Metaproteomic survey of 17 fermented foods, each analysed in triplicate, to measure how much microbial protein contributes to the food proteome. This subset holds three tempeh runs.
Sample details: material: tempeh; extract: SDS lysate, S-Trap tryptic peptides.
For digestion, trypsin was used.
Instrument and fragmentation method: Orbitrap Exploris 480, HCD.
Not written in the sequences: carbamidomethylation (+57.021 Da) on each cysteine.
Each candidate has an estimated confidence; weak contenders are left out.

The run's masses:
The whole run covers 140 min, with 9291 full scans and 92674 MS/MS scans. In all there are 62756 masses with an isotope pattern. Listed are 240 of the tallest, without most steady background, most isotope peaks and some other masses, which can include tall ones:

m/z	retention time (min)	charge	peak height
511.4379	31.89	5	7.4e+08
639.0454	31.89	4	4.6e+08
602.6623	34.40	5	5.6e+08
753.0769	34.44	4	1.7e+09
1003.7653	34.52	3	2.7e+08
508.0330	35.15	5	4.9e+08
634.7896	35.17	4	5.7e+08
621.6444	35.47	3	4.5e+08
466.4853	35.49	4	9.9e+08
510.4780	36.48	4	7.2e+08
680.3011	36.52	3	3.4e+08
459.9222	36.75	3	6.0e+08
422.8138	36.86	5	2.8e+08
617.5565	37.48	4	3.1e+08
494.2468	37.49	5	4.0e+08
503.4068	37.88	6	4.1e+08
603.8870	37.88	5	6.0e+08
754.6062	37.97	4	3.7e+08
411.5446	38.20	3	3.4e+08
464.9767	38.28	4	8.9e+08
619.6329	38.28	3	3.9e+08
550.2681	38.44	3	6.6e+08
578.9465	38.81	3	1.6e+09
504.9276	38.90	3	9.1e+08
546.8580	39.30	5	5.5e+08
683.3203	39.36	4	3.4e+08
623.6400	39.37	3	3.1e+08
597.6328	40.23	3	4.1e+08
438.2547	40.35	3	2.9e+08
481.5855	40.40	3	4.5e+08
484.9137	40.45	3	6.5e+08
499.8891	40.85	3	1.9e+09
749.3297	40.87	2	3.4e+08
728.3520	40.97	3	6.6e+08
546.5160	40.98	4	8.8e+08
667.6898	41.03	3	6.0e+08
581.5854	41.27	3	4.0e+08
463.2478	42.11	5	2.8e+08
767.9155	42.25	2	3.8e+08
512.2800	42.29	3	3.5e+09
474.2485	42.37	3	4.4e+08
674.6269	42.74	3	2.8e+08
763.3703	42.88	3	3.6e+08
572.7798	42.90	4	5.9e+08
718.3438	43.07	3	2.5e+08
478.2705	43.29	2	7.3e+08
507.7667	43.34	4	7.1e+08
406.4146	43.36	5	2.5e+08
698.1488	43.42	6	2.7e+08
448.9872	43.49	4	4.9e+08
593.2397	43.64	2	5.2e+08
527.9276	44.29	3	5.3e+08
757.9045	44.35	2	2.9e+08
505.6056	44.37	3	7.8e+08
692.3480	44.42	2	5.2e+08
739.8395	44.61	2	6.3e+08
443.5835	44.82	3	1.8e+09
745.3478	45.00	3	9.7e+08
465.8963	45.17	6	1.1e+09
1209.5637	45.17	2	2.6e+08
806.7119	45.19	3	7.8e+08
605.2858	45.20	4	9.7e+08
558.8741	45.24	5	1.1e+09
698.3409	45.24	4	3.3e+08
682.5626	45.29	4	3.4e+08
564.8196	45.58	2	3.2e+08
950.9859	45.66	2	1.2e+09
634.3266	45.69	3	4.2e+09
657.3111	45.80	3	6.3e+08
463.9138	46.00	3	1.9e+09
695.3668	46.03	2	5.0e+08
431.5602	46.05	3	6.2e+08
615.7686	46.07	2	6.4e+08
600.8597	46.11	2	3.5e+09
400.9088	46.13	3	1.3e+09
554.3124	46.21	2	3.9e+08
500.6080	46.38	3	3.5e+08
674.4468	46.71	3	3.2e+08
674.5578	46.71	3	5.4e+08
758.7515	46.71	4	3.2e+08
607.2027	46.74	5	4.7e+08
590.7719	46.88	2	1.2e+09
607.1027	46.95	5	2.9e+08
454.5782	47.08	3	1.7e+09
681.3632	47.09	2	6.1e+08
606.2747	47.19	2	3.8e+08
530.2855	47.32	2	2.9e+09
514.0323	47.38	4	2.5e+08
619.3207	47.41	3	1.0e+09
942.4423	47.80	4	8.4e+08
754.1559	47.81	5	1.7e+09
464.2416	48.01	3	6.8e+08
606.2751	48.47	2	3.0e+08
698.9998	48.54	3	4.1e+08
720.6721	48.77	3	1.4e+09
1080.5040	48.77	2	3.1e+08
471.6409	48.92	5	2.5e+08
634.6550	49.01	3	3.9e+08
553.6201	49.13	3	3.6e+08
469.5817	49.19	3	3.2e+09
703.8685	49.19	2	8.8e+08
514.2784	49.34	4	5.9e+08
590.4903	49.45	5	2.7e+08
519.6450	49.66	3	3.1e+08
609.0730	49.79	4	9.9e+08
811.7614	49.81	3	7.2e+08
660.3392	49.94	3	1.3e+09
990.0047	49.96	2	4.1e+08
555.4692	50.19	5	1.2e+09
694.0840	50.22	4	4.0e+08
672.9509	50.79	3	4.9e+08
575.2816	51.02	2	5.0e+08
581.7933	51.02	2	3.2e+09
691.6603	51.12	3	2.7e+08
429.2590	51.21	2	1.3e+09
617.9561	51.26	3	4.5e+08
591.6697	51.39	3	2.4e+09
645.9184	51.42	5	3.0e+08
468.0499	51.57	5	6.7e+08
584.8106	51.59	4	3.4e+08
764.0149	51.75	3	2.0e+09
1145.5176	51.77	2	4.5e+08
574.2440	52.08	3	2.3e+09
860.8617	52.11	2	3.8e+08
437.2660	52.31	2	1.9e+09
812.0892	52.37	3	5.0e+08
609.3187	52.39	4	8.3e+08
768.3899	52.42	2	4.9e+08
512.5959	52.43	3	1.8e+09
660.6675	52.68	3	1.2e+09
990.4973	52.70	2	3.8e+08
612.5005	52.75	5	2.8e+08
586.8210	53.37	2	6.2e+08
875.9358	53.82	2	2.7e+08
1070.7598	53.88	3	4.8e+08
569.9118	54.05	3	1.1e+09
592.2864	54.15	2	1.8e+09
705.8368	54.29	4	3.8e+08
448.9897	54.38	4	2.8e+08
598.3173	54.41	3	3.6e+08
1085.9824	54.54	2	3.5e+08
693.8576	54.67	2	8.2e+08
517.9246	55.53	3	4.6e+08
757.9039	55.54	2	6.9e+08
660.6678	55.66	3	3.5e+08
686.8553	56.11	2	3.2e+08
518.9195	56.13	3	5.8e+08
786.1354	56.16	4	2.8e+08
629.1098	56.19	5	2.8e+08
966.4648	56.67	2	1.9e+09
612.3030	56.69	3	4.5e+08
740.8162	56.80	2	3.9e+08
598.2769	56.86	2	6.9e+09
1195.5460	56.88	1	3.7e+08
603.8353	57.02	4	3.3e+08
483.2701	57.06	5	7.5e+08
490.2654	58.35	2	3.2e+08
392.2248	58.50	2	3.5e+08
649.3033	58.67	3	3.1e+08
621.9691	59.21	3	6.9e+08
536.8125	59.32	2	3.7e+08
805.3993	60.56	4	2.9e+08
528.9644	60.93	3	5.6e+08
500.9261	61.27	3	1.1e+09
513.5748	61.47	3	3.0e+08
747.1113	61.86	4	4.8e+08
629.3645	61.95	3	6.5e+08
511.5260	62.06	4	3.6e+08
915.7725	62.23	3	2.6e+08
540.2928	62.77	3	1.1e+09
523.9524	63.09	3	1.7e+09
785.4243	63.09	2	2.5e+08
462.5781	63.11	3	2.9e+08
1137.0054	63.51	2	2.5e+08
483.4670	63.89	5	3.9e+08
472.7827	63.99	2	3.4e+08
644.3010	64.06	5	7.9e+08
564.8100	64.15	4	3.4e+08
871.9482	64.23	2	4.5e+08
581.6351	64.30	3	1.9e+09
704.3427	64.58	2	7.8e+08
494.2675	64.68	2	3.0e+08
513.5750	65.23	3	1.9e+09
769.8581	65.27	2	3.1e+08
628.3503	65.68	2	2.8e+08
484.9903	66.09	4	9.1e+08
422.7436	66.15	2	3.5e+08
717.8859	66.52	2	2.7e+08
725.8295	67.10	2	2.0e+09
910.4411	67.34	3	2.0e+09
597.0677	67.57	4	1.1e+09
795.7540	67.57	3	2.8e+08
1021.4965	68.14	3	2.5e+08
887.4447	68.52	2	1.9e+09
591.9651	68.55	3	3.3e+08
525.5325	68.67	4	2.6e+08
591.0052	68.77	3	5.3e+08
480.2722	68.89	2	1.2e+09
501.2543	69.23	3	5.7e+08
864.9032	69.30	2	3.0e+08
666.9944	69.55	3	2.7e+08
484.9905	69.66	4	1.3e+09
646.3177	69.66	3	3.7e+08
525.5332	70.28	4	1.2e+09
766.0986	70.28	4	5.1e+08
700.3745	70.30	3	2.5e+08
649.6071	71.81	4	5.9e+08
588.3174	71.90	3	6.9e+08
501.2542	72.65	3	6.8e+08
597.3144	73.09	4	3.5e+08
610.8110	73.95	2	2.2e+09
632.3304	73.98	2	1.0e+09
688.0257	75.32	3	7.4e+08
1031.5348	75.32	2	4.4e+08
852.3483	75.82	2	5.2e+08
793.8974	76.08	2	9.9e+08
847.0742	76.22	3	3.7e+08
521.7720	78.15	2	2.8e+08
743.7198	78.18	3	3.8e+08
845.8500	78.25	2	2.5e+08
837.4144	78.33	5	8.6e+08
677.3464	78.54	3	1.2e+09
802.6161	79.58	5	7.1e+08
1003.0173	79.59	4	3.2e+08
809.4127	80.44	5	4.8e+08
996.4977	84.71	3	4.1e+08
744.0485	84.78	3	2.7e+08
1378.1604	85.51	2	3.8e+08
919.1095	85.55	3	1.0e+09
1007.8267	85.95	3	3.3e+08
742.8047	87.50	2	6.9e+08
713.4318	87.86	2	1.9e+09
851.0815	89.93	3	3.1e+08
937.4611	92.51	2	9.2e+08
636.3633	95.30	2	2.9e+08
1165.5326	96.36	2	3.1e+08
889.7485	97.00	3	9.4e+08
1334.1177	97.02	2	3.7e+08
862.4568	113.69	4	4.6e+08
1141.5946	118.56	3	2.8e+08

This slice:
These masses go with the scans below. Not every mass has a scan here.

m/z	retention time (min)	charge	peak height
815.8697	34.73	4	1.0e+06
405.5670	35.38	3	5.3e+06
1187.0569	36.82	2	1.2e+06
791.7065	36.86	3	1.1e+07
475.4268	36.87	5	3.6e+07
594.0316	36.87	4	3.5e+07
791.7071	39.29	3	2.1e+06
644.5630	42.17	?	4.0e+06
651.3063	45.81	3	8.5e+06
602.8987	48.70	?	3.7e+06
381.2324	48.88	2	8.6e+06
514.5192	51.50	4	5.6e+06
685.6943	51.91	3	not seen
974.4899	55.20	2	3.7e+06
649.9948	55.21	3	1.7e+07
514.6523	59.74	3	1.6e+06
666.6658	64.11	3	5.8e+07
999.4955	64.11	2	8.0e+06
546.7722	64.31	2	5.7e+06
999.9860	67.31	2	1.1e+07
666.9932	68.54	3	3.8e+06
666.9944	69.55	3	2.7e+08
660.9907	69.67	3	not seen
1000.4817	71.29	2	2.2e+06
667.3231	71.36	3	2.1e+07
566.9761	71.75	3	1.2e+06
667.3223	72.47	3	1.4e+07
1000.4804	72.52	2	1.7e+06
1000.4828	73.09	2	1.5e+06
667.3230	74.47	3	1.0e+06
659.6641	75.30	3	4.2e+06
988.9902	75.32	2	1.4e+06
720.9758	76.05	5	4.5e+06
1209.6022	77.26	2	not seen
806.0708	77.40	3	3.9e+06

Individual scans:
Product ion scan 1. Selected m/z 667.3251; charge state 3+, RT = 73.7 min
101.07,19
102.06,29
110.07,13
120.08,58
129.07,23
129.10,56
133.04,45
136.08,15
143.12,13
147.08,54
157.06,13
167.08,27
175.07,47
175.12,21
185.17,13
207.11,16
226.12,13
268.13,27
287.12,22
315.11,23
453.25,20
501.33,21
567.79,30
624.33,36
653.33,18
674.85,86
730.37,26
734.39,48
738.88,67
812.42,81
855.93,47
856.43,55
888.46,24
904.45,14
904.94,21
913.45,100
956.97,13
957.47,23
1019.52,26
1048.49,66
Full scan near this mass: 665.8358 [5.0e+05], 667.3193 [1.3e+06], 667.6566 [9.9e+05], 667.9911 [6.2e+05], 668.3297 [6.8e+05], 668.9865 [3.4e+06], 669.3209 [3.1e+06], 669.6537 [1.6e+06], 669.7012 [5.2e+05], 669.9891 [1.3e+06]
Assignment: SSN(deam)SFQTLFENQN(deam)GRIR, fairly confident; SSN(deam)SFQTLFEN(deam)QNGRIR, doubtful
Same sequence; the site is what is uncertain.
Identified fragments, taking the likeliest candidate: 175.12: y1 +R; 501.33: y4 +GRI; 567.79: y9++; 624.33: y10++ +L; 674.85: y11++ +T; 738.88: y12++ +Q; 812.42: y13++ +F; 855.93: y14++ +S; 913.45: y15++ +N(deam); 956.97: y16++ +S; 175.07: b2 +SS; 730.37: y12-NH3++; 157.06: b2-H2O; 147.08: a2; 101.07: imm(Q); 102.06: imm(E); 120.08: imm(F); 856.43: y14++ isotope; 957.47: y16++ isotope

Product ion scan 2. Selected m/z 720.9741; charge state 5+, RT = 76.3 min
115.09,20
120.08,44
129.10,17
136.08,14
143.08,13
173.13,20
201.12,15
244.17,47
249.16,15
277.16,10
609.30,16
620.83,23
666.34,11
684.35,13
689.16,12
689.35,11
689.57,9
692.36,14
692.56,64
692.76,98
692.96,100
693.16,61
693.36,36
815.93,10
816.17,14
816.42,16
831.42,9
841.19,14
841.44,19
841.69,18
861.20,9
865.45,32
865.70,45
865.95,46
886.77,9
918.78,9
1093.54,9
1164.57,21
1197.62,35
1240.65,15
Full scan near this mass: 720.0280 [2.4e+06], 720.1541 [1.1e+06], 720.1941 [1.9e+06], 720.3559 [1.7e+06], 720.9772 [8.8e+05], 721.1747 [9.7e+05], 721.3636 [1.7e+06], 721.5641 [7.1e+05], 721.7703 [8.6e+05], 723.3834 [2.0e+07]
Assignment: none found

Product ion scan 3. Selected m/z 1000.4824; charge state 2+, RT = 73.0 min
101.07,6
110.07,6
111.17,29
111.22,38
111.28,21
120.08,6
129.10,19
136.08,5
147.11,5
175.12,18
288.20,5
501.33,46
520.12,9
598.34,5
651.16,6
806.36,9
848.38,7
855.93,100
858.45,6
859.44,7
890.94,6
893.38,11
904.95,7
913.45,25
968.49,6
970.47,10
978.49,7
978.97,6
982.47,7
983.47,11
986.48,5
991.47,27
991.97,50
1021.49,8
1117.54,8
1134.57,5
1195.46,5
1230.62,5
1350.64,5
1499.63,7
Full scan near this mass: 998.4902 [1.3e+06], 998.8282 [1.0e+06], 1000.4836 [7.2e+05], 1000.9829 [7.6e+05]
Same neutral mass as scan 1, at another charge. The peaks in common include that scan's y1, y4, y14++ and y15++.
Assignment: SSN(deam)SFQTLFENQN(deam)GRIR, fairly confident
Identified fragments: 175.12: y1 +R; 288.20: y2 +I; 501.33: y4 +GR; 858.45: y7 +NQN(deam); 1134.57: y9 +FE; 855.93: y14++; 913.45: y15++ +N(deam); 1499.63: b13; 970.47: y8-NH3; 1117.54: y9-NH3; 1230.62: y10-NH3; 848.38: b8-H2O; 991.47: parent-H2O++; 991.97: parent-NH3++; 101.07: imm(Q); 120.08: imm(F)

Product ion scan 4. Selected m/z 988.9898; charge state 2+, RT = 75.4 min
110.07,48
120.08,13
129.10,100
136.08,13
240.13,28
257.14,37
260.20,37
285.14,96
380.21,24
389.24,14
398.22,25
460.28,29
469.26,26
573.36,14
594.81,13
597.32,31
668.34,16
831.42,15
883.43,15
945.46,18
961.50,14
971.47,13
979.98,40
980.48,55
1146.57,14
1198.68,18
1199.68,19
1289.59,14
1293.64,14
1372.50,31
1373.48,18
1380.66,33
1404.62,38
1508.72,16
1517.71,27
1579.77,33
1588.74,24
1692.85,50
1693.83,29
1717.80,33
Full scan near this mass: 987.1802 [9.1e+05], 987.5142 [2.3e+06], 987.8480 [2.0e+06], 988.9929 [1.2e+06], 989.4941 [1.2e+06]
Assignment: HFLAQSFNTNEDIAEKL, confident
Identified fragments: 260.20: y2 +KL; 389.24: y3 +E; 460.28: y4 +A; 573.36: y5 +I; 1146.57: y10; 1293.64: y11 +F; 1380.66: y12 +S; 1508.72: y13 +Q; 1579.77: y14 +A; 1692.85: y15 +L; 285.14: b2 +HF; 398.22: b3 +L; 469.26: b4 +A; 597.32: b5 +Q; 831.42: b7 +SF; 945.46: b8 +N; 1289.59: b11 +TNE; 1404.62: b12 +D; 1517.71: b13 +I; 1588.74: b14 +A; 1717.80: b15 +E; 380.21: b3-H2O; 257.14: a2; 979.98: parent-H2O++; 980.48: parent-NH3++; 110.07: imm(H); 120.08: imm(F)

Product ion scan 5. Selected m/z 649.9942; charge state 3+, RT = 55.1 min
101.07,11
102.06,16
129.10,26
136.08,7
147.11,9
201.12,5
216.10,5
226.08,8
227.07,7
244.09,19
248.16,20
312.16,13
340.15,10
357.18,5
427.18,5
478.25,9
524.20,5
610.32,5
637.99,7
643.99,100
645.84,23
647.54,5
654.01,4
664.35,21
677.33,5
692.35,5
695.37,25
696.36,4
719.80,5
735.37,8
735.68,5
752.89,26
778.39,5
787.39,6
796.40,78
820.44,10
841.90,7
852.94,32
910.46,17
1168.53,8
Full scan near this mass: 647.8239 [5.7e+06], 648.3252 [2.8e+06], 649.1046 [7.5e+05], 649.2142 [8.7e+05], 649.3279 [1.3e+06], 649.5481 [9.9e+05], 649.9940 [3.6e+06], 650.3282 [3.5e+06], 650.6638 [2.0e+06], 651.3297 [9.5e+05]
Assignment: QDISDVARNEGVSVTETK, confident
Identified fragments: 147.11: y1 +K; 248.16: y2 +T; 478.25: y4 +TE; 664.35: y6 +SV; 820.44: y8 +GV; 610.32: y11++ +RNE; 645.84: y12++ +A; 695.37: y13++ +V; 752.89: y14++ +D; 796.40: y15++ +S; 852.94: y16++ +I; 910.46: y17++ +D; 244.09: b2 +QD; 357.18: b3 +I; 129.10: y1-H2O; 787.39: y15-H2O++; 226.08: b2-H2O; 227.07: b2-NH3; 340.15: b3-NH3; 427.18: b4-NH3; 1168.53: b11-NH3; 677.33: b13-H2O++; 841.90: b16-H2O++; 101.07: a1; 216.10: a2; 643.99: parent-H2O+++; 201.12: internal-IS; 102.06: imm(E)

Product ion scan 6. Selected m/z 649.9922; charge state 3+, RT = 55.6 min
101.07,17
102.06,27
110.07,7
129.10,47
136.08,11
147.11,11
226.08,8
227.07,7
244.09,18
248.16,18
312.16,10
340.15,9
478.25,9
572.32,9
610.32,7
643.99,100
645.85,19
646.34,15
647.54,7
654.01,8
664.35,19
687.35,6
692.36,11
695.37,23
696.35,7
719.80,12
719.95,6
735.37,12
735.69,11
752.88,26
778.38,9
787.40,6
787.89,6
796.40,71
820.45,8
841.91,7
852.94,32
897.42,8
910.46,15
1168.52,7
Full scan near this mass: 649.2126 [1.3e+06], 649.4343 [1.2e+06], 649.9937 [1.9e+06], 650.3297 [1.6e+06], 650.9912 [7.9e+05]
The same precursor as scan 5 and at about the same time. The peaks in common include that scan's y6, y8, y11++, y13++, y14++, y15++, y16++ and y17++.
Assignment: QDISDVARNEGVSVTETK, confident
Identified fragments: 147.11: y1 +K; 248.16: y2 +T; 478.25: y4 +TE; 664.35: y6 +SV; 820.45: y8 +GV; 610.32: y11++ +RNE; 695.37: y13++ +VA; 752.88: y14++ +D; 796.40: y15++ +S; 852.94: y16++ +I; 910.46: y17++ +D; 244.09: b2 +QD; 129.10: y1-H2O; 646.34: y6-H2O; 787.40: y15-H2O++; 787.89: y15-NH3++; 226.08: b2-H2O; 227.07: b2-NH3; 340.15: b3-NH3; 1168.52: b11-NH3; 841.91: b16-H2O++; 101.07: a1; 643.99: parent-H2O+++; 102.06: imm(E)

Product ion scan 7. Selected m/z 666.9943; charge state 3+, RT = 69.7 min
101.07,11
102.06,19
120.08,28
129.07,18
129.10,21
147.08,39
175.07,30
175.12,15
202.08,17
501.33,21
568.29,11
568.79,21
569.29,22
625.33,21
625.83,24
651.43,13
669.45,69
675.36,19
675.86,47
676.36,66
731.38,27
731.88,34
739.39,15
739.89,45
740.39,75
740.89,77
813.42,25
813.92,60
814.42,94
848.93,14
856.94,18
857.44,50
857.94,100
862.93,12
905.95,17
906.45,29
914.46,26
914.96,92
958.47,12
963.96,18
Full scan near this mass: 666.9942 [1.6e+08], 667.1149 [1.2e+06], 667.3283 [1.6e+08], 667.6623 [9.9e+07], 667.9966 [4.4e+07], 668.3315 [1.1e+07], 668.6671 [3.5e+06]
Assignment: unidentified

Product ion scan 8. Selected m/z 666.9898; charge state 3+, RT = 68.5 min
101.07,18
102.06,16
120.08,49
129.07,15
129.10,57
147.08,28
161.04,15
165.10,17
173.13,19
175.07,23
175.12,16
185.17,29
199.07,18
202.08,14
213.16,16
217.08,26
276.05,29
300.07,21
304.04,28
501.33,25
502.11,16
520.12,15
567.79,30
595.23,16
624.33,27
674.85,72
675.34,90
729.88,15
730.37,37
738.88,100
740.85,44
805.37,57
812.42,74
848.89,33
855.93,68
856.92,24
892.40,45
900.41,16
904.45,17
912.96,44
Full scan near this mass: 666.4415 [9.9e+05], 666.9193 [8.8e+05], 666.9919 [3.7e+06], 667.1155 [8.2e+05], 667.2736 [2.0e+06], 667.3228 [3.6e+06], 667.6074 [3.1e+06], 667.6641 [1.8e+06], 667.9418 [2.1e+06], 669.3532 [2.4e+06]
Relative to scan 3, this peptide measures about 1.00 Da lighter. Shared peaks include scan 3's y1, y4 and y14++. Shifted by that mass, divided by the ion's charge: that scan's y15++ to 912.96.
Assignment: SSNSFQTLFENQN(deam)GRIR, fairly confident; SSNSFQTLFEN(deam)QNGRIR, doubtful
Same sequence; the site is what is uncertain.
Identified fragments, taking the likeliest candidate: 175.12: y1 +R; 501.33: y4 +GRI; 567.79: y9++; 624.33: y10++ +L; 674.85: y11++ +T; 738.88: y12++ +Q; 812.42: y13++ +F; 855.93: y14++ +S; 912.96: y15++ +N; 175.07: b2 +SS; 729.88: y12-H2O++; 730.37: y12-NH3++; 904.45: y15-NH3++; 147.08: a2; 202.08: internal-SN; 101.07: imm(Q); 102.06: imm(E); 120.08: imm(F)

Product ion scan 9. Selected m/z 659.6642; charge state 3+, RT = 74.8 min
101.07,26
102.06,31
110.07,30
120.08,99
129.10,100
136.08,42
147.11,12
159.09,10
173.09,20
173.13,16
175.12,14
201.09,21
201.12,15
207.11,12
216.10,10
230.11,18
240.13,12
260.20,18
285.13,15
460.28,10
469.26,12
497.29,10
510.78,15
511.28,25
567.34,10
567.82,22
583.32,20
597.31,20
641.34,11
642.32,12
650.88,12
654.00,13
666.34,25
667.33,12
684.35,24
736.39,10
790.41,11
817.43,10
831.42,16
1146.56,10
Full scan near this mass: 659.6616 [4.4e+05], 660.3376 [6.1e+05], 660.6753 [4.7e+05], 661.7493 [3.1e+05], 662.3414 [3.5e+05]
The same neutral mass as scan 4, at another charge. Shared peaks include scan 4's b2, b4, b5, b7, y2, y4 and y10.
Assignment: HFLAQSFNTNEDIAEKL, confident
Identified fragments: 260.20: y2 +KL; 460.28: y4 +AE; 817.43: y7 +EDI; 1146.56: y10 +NTN; 285.13: b2 +HF; 469.26: b4 +LA; 597.31: b5 +Q; 684.35: b6 +S; 831.42: b7 +F; 666.34: b6-H2O; 667.33: b6-NH3; 101.07: imm(Q); 102.06: imm(E); 110.07: imm(H); 120.08: imm(F)

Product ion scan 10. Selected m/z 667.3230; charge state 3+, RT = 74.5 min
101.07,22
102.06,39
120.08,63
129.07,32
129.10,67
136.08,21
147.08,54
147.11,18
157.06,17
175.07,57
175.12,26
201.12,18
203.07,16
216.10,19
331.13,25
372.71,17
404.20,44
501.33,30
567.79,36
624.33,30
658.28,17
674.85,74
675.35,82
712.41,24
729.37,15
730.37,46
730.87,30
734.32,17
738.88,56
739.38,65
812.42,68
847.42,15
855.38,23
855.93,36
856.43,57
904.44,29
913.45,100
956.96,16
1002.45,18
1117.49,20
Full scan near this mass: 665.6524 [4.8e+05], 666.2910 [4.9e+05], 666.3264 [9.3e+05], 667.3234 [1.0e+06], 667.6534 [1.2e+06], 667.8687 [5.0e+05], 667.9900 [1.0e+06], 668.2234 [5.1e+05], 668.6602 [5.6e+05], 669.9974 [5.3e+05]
Same neutral mass as scan 3, at another charge. The peaks in common include scan 3's y1, y4, y14++ and y15++.
Assignment: SSN(deam)SFQTLFENQN(deam)GRIR, fairly confident
Identified fragments: 175.12: y1 +R; 501.33: y4 +GRI; 372.71: y6++ +QN(deam); 567.79: y9++ +FEN; 624.33: y10++ +L; 674.85: y11++ +T; 738.88: y12++ +Q; 812.42: y13++ +F; 855.93: y14++ +S; 913.45: y15++ +N(deam); 956.96: y16++ +S; 175.07: b2 +SS; 730.37: y12-NH3++; 847.42: y14-NH3++; 904.44: y15-H2O++; 157.06: b2-H2O; 147.08: a2; 203.07: internal-SN(deam); 101.07: imm(Q); 102.06: imm(E); 120.08: imm(F); 675.35: y11++ isotope; 739.38: y12++ isotope; 856.43: y14++ isotope

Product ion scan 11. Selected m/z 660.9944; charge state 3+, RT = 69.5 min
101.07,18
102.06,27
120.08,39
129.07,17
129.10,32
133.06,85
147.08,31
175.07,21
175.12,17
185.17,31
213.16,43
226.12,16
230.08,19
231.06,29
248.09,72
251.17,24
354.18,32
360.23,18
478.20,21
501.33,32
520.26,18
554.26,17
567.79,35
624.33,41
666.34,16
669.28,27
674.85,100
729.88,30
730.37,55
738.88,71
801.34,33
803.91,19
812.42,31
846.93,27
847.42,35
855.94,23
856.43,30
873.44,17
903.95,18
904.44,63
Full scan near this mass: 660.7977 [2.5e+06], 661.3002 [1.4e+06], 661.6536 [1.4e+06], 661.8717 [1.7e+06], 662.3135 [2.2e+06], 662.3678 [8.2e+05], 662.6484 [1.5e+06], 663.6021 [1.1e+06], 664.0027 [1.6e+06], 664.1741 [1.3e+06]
Assignment: SSNSFQTLFENQN(-nh3)GRIR, doubtful; SSNSFQTLFEN(-nh3)QNGRIR, doubtful; SSNSFQTLFENQ(-nh3)NGRIR, doubtful; SSNSFQ(-nh3)TLFENQNGRIR, doubtful
Same sequence; the site is what is uncertain.
Identified fragments, taking the likeliest candidate: 175.12: y1 +R; 501.33: y4 +GRI; 251.17: y4++; 729.88: y12++; 846.93: y14++ +SF; 903.95: y15++ +N; 175.07: b2 +SS; 147.08: a2; 101.07: imm(Q); 102.06: imm(E); 120.08: imm(F); 847.42: y14++ isotope

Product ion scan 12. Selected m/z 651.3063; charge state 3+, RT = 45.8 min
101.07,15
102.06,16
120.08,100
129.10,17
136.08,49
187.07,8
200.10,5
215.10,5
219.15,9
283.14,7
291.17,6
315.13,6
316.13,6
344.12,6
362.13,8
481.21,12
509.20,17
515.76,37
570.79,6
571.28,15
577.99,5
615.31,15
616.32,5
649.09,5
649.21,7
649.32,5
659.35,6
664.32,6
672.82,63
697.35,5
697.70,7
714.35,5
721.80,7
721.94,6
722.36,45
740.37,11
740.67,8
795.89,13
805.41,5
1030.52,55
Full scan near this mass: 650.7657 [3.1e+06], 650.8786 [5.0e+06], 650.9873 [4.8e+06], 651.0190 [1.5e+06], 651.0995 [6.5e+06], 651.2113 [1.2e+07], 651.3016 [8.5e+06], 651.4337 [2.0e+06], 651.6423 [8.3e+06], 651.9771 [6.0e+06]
Assignment: ES(-h2o)YFVDAQPQQKEEGSK, doubtful; E(-h2o)SYFVDAQPQQKEEGSK, doubtful
Same sequence; the site is what is uncertain.
Identified fragments, taking the likeliest candidate: 291.17: y3 +GSK; 805.41: y7; 1030.52: y9 +PQ; 515.76: y9++; 615.31: y11++ +AQ; 672.82: y12++ +D; 722.36: y13++ +V; 795.89: y14++ +F; 509.20: b4; 129.10: y1-H2O; 570.79: y10-H2O++; 571.28: y10-NH3++; 664.32: y12-NH3++; 344.12: b3-H2O; 102.06: a1; 481.21: a4; 187.07: internal-DA; 200.10: internal-AQ; 215.10: internal-VD; 315.13: internal-DAQ; 101.07: imm(Q); 120.08: imm(F); 136.08: imm(Y)

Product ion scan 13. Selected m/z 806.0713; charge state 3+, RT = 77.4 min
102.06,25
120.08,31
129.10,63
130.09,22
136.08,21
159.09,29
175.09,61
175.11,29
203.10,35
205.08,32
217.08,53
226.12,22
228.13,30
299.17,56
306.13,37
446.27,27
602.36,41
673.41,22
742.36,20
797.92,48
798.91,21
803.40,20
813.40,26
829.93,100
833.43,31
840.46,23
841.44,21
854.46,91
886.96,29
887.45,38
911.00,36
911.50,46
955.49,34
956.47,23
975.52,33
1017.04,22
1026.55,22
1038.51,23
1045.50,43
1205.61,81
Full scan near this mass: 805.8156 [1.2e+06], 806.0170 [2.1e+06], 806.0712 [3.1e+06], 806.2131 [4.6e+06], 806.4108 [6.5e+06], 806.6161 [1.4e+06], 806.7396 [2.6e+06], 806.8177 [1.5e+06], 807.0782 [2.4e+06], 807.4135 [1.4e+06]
Assignment: TTPGGVAASMAAAATLNQNRQVTDA, tentative
Identified fragments: 205.08: y2 +DA; 306.13: y3 +T; 803.40: y7; 1045.50: y9 +NQ; 203.10: b2 +TT; 175.11: a2

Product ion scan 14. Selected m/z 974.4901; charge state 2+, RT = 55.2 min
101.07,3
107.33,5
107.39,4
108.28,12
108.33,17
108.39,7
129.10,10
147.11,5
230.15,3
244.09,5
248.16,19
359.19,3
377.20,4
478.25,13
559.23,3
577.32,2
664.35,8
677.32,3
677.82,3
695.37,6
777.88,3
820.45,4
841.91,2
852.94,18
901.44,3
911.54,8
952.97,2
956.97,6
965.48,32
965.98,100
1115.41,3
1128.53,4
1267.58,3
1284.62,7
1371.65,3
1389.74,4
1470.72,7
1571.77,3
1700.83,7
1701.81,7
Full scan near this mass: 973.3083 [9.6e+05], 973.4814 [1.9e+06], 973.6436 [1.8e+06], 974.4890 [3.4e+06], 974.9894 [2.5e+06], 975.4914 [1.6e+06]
The same neutral mass as scan 5, in a different charge state and at about the same time. Recurring here: scan 5's b2, y1, y2, y4, y6, y8, y13++ and y16++.
Assignment: QDISDVARNEGVSVTETK, confident
Identified fragments: 147.11: y1 +K; 248.16: y2 +T; 377.20: y3 +E; 478.25: y4 +T; 577.32: y5 +V; 664.35: y6 +S; 820.45: y8 +GV; 1389.74: y13; 695.37: y13++; 852.94: y16++ +ISD; 244.09: b2 +QD; 559.23: b5 +ISD; 1128.53: b10; 1284.62: b12 +GV; 1371.65: b13 +S; 1470.72: b14 +V; 1571.77: b15 +T; 1700.83: b16 +E; 901.44: b17++ +T; 129.10: y1-H2O; 230.15: y2-H2O; 359.19: y3-H2O; 1267.58: b12-NH3; 677.32: b13-H2O++; 677.82: b13-NH3++; 777.88: b15-NH3++; 841.91: b16-H2O++; 101.07: a1; 965.48: parent-H2O++; 965.98: parent-NH3++

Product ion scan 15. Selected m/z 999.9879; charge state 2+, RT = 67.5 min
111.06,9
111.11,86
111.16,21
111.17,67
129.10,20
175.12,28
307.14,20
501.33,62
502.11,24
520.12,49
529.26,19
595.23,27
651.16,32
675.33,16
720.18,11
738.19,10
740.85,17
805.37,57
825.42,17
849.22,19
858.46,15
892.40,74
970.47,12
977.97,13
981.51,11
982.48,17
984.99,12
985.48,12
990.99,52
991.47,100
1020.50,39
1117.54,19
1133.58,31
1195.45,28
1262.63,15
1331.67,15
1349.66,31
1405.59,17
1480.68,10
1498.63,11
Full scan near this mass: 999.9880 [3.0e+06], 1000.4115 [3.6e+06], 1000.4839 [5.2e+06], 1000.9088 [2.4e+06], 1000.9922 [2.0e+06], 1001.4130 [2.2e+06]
Compared with scan 3, this peptide measures about 0.99 Da lighter. Recurring here: that scan's y1, y4 and y7. Moved by the same mass: scan 3's b13 to 1498.63.
Assignment: SSNSFQTLFENQN(deam)GRIR, tentative
Identified fragments: 175.12: y1 +R; 501.33: y4 +GRI; 858.46: y7 +NQN(deam); 1498.63: b13; 970.47: y8-NH3; 1117.54: y9-NH3; 1331.67: y11-NH3; 990.99: parent-H2O++; 991.47: parent-NH3++

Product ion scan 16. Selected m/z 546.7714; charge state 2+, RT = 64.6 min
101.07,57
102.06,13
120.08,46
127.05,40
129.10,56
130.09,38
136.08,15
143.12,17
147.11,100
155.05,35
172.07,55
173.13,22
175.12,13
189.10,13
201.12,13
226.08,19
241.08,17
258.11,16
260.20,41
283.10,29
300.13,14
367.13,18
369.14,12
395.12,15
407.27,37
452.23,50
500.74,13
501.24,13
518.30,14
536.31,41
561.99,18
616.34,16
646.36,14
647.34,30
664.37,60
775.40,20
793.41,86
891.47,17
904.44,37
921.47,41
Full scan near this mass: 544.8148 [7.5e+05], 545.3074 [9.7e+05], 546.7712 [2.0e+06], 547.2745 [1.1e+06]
Assignment: GNQEQEFLK, confident
Identified fragments: 147.11: y1 +K; 260.20: y2 +L; 407.27: y3 +F; 536.31: y4 +E; 664.37: y5 +Q; 793.41: y6 +E; 921.47: y7 +Q; 172.07: b2 +GN; 300.13: b3 +Q; 129.10: y1-H2O; 130.09: y1-NH3; 518.30: y4-H2O; 646.36: y5-H2O; 647.34: y5-NH3; 775.40: y6-H2O; 904.44: y7-NH3; 452.23: y7-H2O++; 155.05: b2-NH3; 283.10: b3-NH3; 258.11: internal-QE; 101.07: imm(Q); 102.06: imm(E); 120.08: imm(F)

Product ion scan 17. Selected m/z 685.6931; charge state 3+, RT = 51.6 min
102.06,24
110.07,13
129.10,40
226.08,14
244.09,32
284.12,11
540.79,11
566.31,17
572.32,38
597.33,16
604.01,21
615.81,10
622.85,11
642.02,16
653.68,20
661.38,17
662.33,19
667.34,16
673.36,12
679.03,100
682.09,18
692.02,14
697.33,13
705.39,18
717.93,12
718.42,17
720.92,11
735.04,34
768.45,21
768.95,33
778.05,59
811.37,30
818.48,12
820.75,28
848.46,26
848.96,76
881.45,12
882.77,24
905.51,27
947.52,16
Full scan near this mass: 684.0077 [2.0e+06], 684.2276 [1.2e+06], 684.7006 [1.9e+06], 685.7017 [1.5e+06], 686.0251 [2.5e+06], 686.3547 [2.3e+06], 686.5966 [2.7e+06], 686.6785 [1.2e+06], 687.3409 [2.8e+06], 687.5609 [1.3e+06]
Assignment: ARENPENPSIELGPEFKK, fairly confident
Identified fragments: 705.39: y6; 818.48: y7 +L; 947.52: y8 +E; 622.85: y11++ +PSI; 697.33: b6; 811.37: b7 +N; 129.10: y1-H2O; 102.06: imm(E)

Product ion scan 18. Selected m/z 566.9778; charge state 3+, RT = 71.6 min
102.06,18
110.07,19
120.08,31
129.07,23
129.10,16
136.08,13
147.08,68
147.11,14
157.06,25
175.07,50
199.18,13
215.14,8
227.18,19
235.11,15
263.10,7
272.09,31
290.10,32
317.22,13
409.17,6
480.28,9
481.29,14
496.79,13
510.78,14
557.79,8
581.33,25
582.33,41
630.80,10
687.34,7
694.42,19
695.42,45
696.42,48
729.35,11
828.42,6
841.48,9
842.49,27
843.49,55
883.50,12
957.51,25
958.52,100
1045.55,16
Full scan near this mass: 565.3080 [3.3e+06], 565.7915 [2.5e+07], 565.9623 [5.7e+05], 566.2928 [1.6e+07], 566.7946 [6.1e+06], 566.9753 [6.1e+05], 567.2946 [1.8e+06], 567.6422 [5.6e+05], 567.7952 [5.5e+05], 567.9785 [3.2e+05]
Assignment: LLVLGGNGFVGSHICR, fairly confident
Identified fragments: 729.35: y6; 828.42: y7 +V; 630.80: y12++; 687.34: y13++ +L; 227.18: b2 +LL; 199.18: a2; 110.07: imm(H); 120.08: imm(F)
Likely also present: SSDFLTYGLK [z=2] - 147.11: y1; 175.07: b2; 290.10: b3; 317.22: y3; 480.28: y4; 581.33: y5; 694.42: y6; 841.48: y7

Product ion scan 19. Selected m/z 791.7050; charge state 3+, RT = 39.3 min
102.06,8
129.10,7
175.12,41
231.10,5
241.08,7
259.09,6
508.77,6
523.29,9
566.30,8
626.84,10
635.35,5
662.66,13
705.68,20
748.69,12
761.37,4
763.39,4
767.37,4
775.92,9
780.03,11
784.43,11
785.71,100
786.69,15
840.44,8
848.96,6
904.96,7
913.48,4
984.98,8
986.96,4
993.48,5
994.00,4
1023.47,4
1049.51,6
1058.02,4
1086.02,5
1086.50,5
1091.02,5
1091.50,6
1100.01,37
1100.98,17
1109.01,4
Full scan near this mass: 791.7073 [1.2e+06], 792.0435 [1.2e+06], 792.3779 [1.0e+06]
Assignment: EEECEEGQIPRPRPQHPER, confident
Identified fragments: 175.12: y1 +R; 763.39: y6; 508.77: y8++ +PR; 635.35: y10++ +PR; 784.43: y13++ +GQI; 848.96: y14++ +E; 913.48: y15++ +E; 993.48: y16++ +C; 662.66: y16+++; 1058.02: y17++ +E; 705.68: y17+++; 748.69: y18+++ +E; 259.09: b2 +EE; 986.96: b16++; 1100.01: b18++ +PE; 626.84: y10-NH3++; 775.92: y13-NH3++; 840.44: y14-NH3++; 904.96: y15-NH3++; 984.98: y16-NH3++; 1049.51: y17-NH3++; 241.08: b2-H2O; 1091.50: b18-NH3++; 102.06: a1; 231.10: a2; 785.71: parent-H2O+++

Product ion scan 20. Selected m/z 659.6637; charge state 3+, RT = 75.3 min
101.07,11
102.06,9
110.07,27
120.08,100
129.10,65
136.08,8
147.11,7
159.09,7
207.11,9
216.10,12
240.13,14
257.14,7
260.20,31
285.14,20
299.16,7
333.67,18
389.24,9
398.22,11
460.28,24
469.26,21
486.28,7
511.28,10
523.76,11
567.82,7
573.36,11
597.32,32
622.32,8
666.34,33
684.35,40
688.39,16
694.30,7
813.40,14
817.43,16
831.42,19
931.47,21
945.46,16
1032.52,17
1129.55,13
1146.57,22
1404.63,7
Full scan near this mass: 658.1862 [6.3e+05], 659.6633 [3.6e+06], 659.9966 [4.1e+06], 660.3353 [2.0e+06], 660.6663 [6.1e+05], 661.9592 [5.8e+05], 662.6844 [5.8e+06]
Same precursor as scan 9 and at about the same time. Recurring here: that scan's b4, b5, b6, b7, y2, y4, y7 and y10.
Assignment: HFLAQSFNTNEDIAEKL, confident
Identified fragments: 260.20: y2 +KL; 389.24: y3 +E; 460.28: y4 +A; 573.36: y5 +I; 688.39: y6 +D; 817.43: y7 +E; 931.47: y8 +N; 1032.52: y9 +T; 1146.57: y10 +N; 285.14: b2 +HF; 398.22: b3 +L; 469.26: b4 +A; 597.32: b5 +Q; 299.16: b5++; 684.35: b6 +S; 831.42: b7 +F; 945.46: b8 +N; 523.76: b9++ +T; 1404.63: b12 +NED; 1129.55: y10-NH3; 666.34: b6-H2O; 333.67: b6-H2O++; 694.30: b12-NH3++; 257.14: a2; 216.10: internal-QS; 101.07: imm(Q); 102.06: imm(E); 110.07: imm(H); 120.08: imm(F)

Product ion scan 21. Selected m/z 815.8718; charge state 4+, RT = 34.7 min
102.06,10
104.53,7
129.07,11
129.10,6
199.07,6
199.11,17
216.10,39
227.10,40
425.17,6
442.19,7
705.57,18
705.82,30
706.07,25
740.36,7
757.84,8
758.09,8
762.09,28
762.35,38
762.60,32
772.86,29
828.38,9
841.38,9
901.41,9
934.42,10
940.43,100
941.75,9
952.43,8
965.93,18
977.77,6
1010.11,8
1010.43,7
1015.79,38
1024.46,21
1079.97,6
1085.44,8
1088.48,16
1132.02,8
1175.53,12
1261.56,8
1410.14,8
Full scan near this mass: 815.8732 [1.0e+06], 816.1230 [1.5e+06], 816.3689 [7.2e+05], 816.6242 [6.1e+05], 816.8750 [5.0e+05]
Assignment: TNPEPAETASSQGSGENEENKEKEESSAPAR, fairly confident
Identified fragments: 952.43: y17++; 1024.46: y19++ +GS; 1088.48: y20++ +Q; 1132.02: y21++ +S; 1175.53: y22++ +S; 1261.56: y24++ +TA; 841.38: y24+++; 1410.14: y27++ +PAE; 940.43: y27+++; 1015.79: y29+++ +PE; 762.09: y29++++; 216.10: b2 +TN; 442.19: b4 +PE; 828.38: y8-H2O; 1079.97: y20-NH3++; 199.07: b2-NH3; 425.17: b4-NH3; 199.11: internal-PE-CO; 227.10: internal-PE; 102.06: imm(E); 762.35: y29++++ isotope; 762.60: y29++++ 2nd isotope

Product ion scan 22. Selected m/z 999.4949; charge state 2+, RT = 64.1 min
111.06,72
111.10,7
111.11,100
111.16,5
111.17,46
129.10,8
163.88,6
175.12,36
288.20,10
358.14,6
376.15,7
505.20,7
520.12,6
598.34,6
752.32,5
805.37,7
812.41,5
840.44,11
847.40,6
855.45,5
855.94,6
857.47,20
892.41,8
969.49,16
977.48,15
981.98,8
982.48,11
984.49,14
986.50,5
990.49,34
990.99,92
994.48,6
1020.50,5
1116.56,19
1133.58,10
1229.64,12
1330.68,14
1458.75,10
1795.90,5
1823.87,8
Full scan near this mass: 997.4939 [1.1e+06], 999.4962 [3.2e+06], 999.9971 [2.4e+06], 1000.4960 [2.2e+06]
Assignment: SSNSFQTLFENQNGRIR, confident
Identified fragments: 175.12: y1 +R; 288.20: y2 +I; 857.47: y7; 1133.58: y9 +FE; 376.15: b4; 752.32: b7 +FQT; 1823.87: b16; 598.34: y5-NH3; 840.44: y7-NH3; 969.49: y8-NH3; 1116.56: y9-NH3; 1229.64: y10-NH3; 1330.68: y11-NH3; 1458.75: y12-NH3; 358.14: b4-H2O; 505.20: b5-H2O; 847.40: b8-H2O; 990.49: parent-H2O++; 990.99: parent-NH3++

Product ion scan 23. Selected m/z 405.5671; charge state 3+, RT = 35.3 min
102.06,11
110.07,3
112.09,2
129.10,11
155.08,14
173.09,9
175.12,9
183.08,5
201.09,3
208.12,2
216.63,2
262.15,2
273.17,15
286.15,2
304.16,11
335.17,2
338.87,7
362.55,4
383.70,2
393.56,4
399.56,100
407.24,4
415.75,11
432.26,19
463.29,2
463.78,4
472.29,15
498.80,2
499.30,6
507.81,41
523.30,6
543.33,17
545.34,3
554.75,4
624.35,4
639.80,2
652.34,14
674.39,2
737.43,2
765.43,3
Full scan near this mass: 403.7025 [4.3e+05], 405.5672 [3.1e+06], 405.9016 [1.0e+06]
Assignment: EAALREIKER, confident
Identified fragments: 175.12: y1 +R; 304.16: y2 +E; 432.26: y3 +K; 216.63: y3++; 545.34: y4 +I; 273.17: y4++; 674.39: y5 +E; 415.75: y6++ +R; 472.29: y7++ +L; 507.81: y8++ +A; 338.87: y8+++; 543.33: y9++ +A; 362.55: y9+++; 201.09: b2 +EA; 286.15: y2-H2O; 208.12: y3-NH3++; 407.24: y6-NH3++; 463.29: y7-H2O++; 463.78: y7-NH3++; 498.80: y8-H2O++; 499.30: y8-NH3++; 183.08: b2-H2O; 523.30: b5-H2O; 262.15: b5-H2O++; 652.34: b6-H2O; 765.43: b7-H2O; 102.06: a1; 173.09: a2; 399.56: parent-H2O+++; 112.09: imm(R-NH3)

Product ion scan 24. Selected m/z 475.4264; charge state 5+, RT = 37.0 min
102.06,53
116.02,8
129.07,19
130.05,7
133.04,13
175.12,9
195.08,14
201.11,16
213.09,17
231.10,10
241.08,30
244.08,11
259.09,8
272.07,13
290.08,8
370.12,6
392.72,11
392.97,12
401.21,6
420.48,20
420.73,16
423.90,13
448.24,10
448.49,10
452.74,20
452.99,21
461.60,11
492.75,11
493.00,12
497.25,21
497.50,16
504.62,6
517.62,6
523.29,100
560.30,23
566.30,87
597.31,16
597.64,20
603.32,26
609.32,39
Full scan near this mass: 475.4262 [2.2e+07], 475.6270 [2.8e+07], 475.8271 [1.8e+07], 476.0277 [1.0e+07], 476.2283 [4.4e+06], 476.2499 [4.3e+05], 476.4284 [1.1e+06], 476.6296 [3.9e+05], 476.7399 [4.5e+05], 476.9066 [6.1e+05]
Assignment: EEECEEGQIPRPRPQHPER, fairly confident
Identified fragments: 175.12: y1 +R; 401.21: y3 +PE; 201.11: y3++; 423.90: y10+++; 461.60: y11+++ +I; 523.29: y13+++ +GQ; 566.30: y14+++ +E; 609.32: y15+++ +E; 259.09: b2 +EE; 241.08: b2-H2O; 370.12: b3-H2O; 102.06: a1; 231.10: a2; 272.07: internal-EC-H2O; 290.08: internal-EC; 133.04: imm(C(cam))

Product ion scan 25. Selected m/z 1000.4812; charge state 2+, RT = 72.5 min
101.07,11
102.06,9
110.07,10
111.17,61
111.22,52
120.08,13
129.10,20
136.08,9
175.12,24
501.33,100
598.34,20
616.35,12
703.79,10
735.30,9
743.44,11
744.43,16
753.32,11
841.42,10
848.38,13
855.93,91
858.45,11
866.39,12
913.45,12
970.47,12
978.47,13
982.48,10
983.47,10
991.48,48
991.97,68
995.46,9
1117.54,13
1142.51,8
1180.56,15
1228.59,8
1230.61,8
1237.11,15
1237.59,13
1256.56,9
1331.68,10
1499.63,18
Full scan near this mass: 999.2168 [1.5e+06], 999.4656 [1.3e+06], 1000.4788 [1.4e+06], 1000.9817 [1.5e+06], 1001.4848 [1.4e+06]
The same neutral mass as scan 10, in a different charge state, but 2 min earlier. Shared peaks include scan 10's y1, y4, y14++ and y15++.
Assignment: SSN(deam)SFQTLFENQN(deam)GRIR, confident
Identified fragments: 175.12: y1 +R; 501.33: y4 +GRI; 616.35: y5 +N(deam); 744.43: y6 +Q; 858.45: y7 +N; 855.93: y14++; 913.45: y15++ +N(deam); 753.32: b7; 866.39: b8 +L; 1142.51: b10 +FE; 1256.56: b11 +N; 1499.63: b13 +QN(deam); 841.42: y7-NH3; 970.47: y8-NH3; 1117.54: y9-NH3; 1230.61: y10-NH3; 1331.68: y11-NH3; 735.30: b7-H2O; 848.38: b8-H2O; 995.46: b9-H2O; 991.48: parent-H2O++; 991.97: parent-NH3++; 101.07: imm(Q); 102.06: imm(E); 120.08: imm(F)

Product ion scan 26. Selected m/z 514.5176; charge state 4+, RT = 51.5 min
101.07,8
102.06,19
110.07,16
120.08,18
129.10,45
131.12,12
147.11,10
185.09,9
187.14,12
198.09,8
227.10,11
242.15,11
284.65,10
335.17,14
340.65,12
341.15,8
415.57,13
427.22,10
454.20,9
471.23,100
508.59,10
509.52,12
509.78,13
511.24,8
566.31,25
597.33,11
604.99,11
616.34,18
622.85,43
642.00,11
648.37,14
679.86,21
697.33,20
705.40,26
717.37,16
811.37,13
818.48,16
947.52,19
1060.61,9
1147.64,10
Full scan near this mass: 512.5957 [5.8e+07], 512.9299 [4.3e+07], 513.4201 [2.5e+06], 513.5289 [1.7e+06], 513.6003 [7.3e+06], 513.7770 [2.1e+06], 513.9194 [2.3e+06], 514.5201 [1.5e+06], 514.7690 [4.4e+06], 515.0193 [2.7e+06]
The same neutral mass as scan 17, in a different charge state and at about the same time. The peaks in common include scan 17's b6, b7, y6, y7, y8 and y11++.
Assignment: ARENPENPSIELGPEFKK, confident
Identified fragments: 147.11: y1 +K; 648.37: y5; 705.40: y6 +G; 818.48: y7 +L; 947.52: y8 +E; 1060.61: y9 +I; 1147.64: y10 +S; 622.85: y11++ +P; 415.57: y11+++; 471.23: b4; 284.65: b5++ +P; 697.33: b6 +E; 811.37: b7 +N; 129.10: y1-H2O; 454.20: b4-NH3; 340.65: b6-NH3++; 185.09: internal-PS; 227.10: internal-PE; 427.22: internal-PSIE; 597.33: internal-PSIELG; 102.06: imm(E); 120.08: imm(F)

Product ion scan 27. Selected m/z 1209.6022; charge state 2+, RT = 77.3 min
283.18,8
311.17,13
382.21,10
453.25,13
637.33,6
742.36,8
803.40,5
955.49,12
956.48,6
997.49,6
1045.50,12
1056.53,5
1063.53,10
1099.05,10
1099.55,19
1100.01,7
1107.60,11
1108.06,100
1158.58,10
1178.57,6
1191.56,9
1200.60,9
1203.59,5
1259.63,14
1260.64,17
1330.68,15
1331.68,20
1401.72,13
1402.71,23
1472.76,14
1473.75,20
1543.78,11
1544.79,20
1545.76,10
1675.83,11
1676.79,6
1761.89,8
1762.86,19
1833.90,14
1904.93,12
Assignment: TTPGGVAASMAAAATLNQNRQVTDA at M+2, leaning; TTPGGVAASMAAAATLN(deam)QNRQVTDA at M+1, doubtful
Either deamidation, or the instrument picked a heavier isotope.
Identified fragments, taking the likeliest candidate: 803.40: y7; 1045.50: y9 +NQ; 1158.58: y10 +L; 1259.63: y11 +T; 1330.68: y12 +A; 1401.72: y13 +A; 1472.76: y14 +A; 1543.78: y15 +A; 1761.89: y17 +SM; 742.36: b9; 1099.05: y23-NH3++; 637.33: b8-H2O; 997.49: b12-H2O; 311.17: internal-PGGV; 382.21: internal-PGGVA; 453.25: internal-PGGVAA; 1099.55: y23-NH3++ isotope; 1260.64: y11 isotope; 1331.68: y12 isotope; 1402.71: y13 isotope; 1473.75: y14 isotope; 1544.79: y15 isotope

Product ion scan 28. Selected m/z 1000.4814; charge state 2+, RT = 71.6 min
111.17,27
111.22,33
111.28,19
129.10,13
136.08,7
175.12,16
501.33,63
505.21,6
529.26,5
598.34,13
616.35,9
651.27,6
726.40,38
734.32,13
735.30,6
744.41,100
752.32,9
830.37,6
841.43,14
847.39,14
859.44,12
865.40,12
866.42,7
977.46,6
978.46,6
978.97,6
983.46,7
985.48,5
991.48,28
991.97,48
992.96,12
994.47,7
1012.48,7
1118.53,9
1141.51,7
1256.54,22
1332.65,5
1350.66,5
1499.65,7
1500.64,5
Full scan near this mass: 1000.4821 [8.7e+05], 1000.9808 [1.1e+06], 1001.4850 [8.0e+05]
The same precursor as scan 25. A modification may sit on another residue here, which would move the fragments between the two sites. The peaks in common include scan 25's b11, b13, y1, y4, y5 and y6.
Assignment: SSNSFQTLFEN(deam)QN(deam)GRIR, confident
Identified fragments: 175.12: y1 +R; 501.33: y4 +GRI; 616.35: y5 +N(deam); 744.41: y6 +Q; 859.44: y7 +N(deam); 651.27: b6; 752.32: b7 +T; 865.40: b8 +L; 1012.48: b9 +F; 1141.51: b10 +E; 1256.54: b11 +N(deam); 1499.65: b13 +QN(deam); 1118.53: y9-NH3; 1332.65: y11-NH3; 505.21: b5-H2O; 734.32: b7-H2O; 735.30: b7-NH3; 847.39: b8-H2O; 994.47: b9-H2O; 991.48: parent-H2O++; 991.97: parent-NH3++

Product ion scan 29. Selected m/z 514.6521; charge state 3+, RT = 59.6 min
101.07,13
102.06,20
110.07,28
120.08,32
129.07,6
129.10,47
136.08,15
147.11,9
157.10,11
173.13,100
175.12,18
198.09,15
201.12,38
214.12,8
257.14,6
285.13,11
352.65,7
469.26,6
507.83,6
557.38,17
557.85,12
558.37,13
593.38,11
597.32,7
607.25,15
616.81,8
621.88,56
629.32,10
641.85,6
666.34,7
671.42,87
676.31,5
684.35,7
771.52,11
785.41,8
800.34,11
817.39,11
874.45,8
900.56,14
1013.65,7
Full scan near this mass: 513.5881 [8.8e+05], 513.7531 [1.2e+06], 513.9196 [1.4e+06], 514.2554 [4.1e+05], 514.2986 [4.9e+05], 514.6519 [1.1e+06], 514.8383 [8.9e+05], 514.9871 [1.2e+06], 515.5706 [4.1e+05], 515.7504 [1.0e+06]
Assignment: SIVGATLEVIQKKR, confident
Identified fragments: 175.12: y1 +R; 771.52: y6; 900.56: y7 +E; 1013.65: y8 +L; 557.85: y9++ +T; 593.38: y10++ +A; 621.88: y11++ +G; 671.42: y12++ +V; 201.12: b2 +SI; 173.13: a2; 129.07: internal-GA; 129.10: internal-VG-CO; 157.10: internal-VG; 101.07: imm(Q); 102.06: imm(E)

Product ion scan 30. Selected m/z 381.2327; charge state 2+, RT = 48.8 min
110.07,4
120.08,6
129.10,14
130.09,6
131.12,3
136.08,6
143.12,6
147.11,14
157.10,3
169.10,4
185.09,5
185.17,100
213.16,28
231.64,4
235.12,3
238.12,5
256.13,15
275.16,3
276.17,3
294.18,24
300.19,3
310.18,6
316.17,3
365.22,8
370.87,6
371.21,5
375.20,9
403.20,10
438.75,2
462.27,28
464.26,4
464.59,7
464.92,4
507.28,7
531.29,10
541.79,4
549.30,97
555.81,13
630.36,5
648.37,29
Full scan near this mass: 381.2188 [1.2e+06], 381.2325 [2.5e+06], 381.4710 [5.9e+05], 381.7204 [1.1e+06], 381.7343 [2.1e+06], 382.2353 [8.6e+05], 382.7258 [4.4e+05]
Assignment: LVSPAFK, confident
Identified fragments: 147.11: y1 +K; 294.18: y2 +F; 365.22: y3 +A; 462.27: y4 +P; 231.64: y4++; 549.30: y5 +S; 275.16: y5++; 648.37: y6 +V; 213.16: b2 +LV; 300.19: b3 +S; 129.10: y1-H2O; 130.09: y1-NH3; 276.17: y2-H2O; 531.29: y5-H2O; 630.36: y6-H2O; 185.17: a2; 157.10: internal-SP-CO; 169.10: internal-PA; 185.09: internal-SP; 238.12: internal-SPA-H2O; 256.13: internal-SPA; 316.17: internal-PAF; 403.20: internal-SPAF; 120.08: imm(F)

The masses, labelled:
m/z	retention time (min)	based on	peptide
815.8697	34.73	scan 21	TNPEPAETASSQGSGENEENKEKEESSAPAR
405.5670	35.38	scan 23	EAALREIKER
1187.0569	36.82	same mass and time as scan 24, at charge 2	EEECEEGQIPRPRPQHPER
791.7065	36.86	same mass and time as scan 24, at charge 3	EEECEEGQIPRPRPQHPER
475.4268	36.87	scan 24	EEECEEGQIPRPRPQHPER
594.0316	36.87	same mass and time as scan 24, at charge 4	EEECEEGQIPRPRPQHPER
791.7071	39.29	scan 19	EEECEEGQIPRPRPQHPER
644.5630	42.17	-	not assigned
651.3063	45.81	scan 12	ES(-h2o)YFVDAQPQQKEEGSK (only a guess)
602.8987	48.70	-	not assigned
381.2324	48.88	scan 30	LVSPAFK
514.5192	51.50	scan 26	ARENPENPSIELGPEFKK
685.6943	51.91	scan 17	ARENPENPSIELGPEFKK
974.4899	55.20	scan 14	QDISDVARNEGVSVTETK
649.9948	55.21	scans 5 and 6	QDISDVARNEGVSVTETK
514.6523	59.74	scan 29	SIVGATLEVIQKKR
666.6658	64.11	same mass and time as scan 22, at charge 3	SSNSFQTLFENQNGRIR
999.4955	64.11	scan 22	SSNSFQTLFENQNGRIR
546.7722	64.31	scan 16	GNQEQEFLK
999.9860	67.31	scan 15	SSNSFQTLFENQN(deam)GRIR (uncertain)
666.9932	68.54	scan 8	SSNSFQTLFENQN(deam)GRIR (site uncertain)
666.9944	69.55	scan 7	not assigned
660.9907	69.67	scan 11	SSNSFQTLFENQN(-nh3)GRIR (only a guess)
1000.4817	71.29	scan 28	SSNSFQTLFEN(deam)QN(deam)GRIR
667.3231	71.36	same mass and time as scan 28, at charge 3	SSNSFQTLFEN(deam)QN(deam)GRIR
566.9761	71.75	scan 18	LLVLGGNGFVGSHICR
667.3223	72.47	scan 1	SSN(deam)SFQTLFENQN(deam)GRIR (site uncertain)
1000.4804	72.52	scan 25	SSN(deam)SFQTLFENQN(deam)GRIR
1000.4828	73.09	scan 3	SSN(deam)SFQTLFENQN(deam)GRIR
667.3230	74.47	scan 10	SSN(deam)SFQTLFENQN(deam)GRIR
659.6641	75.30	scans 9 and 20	HFLAQSFNTNEDIAEKL
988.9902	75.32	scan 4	HFLAQSFNTNEDIAEKL
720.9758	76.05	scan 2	not assigned
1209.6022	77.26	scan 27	TTPGGVAASMAAAATLNQNRQVTDA at M+2 (uncertain)
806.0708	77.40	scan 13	TTPGGVAASMAAAATLNQNRQVTDA (uncertain)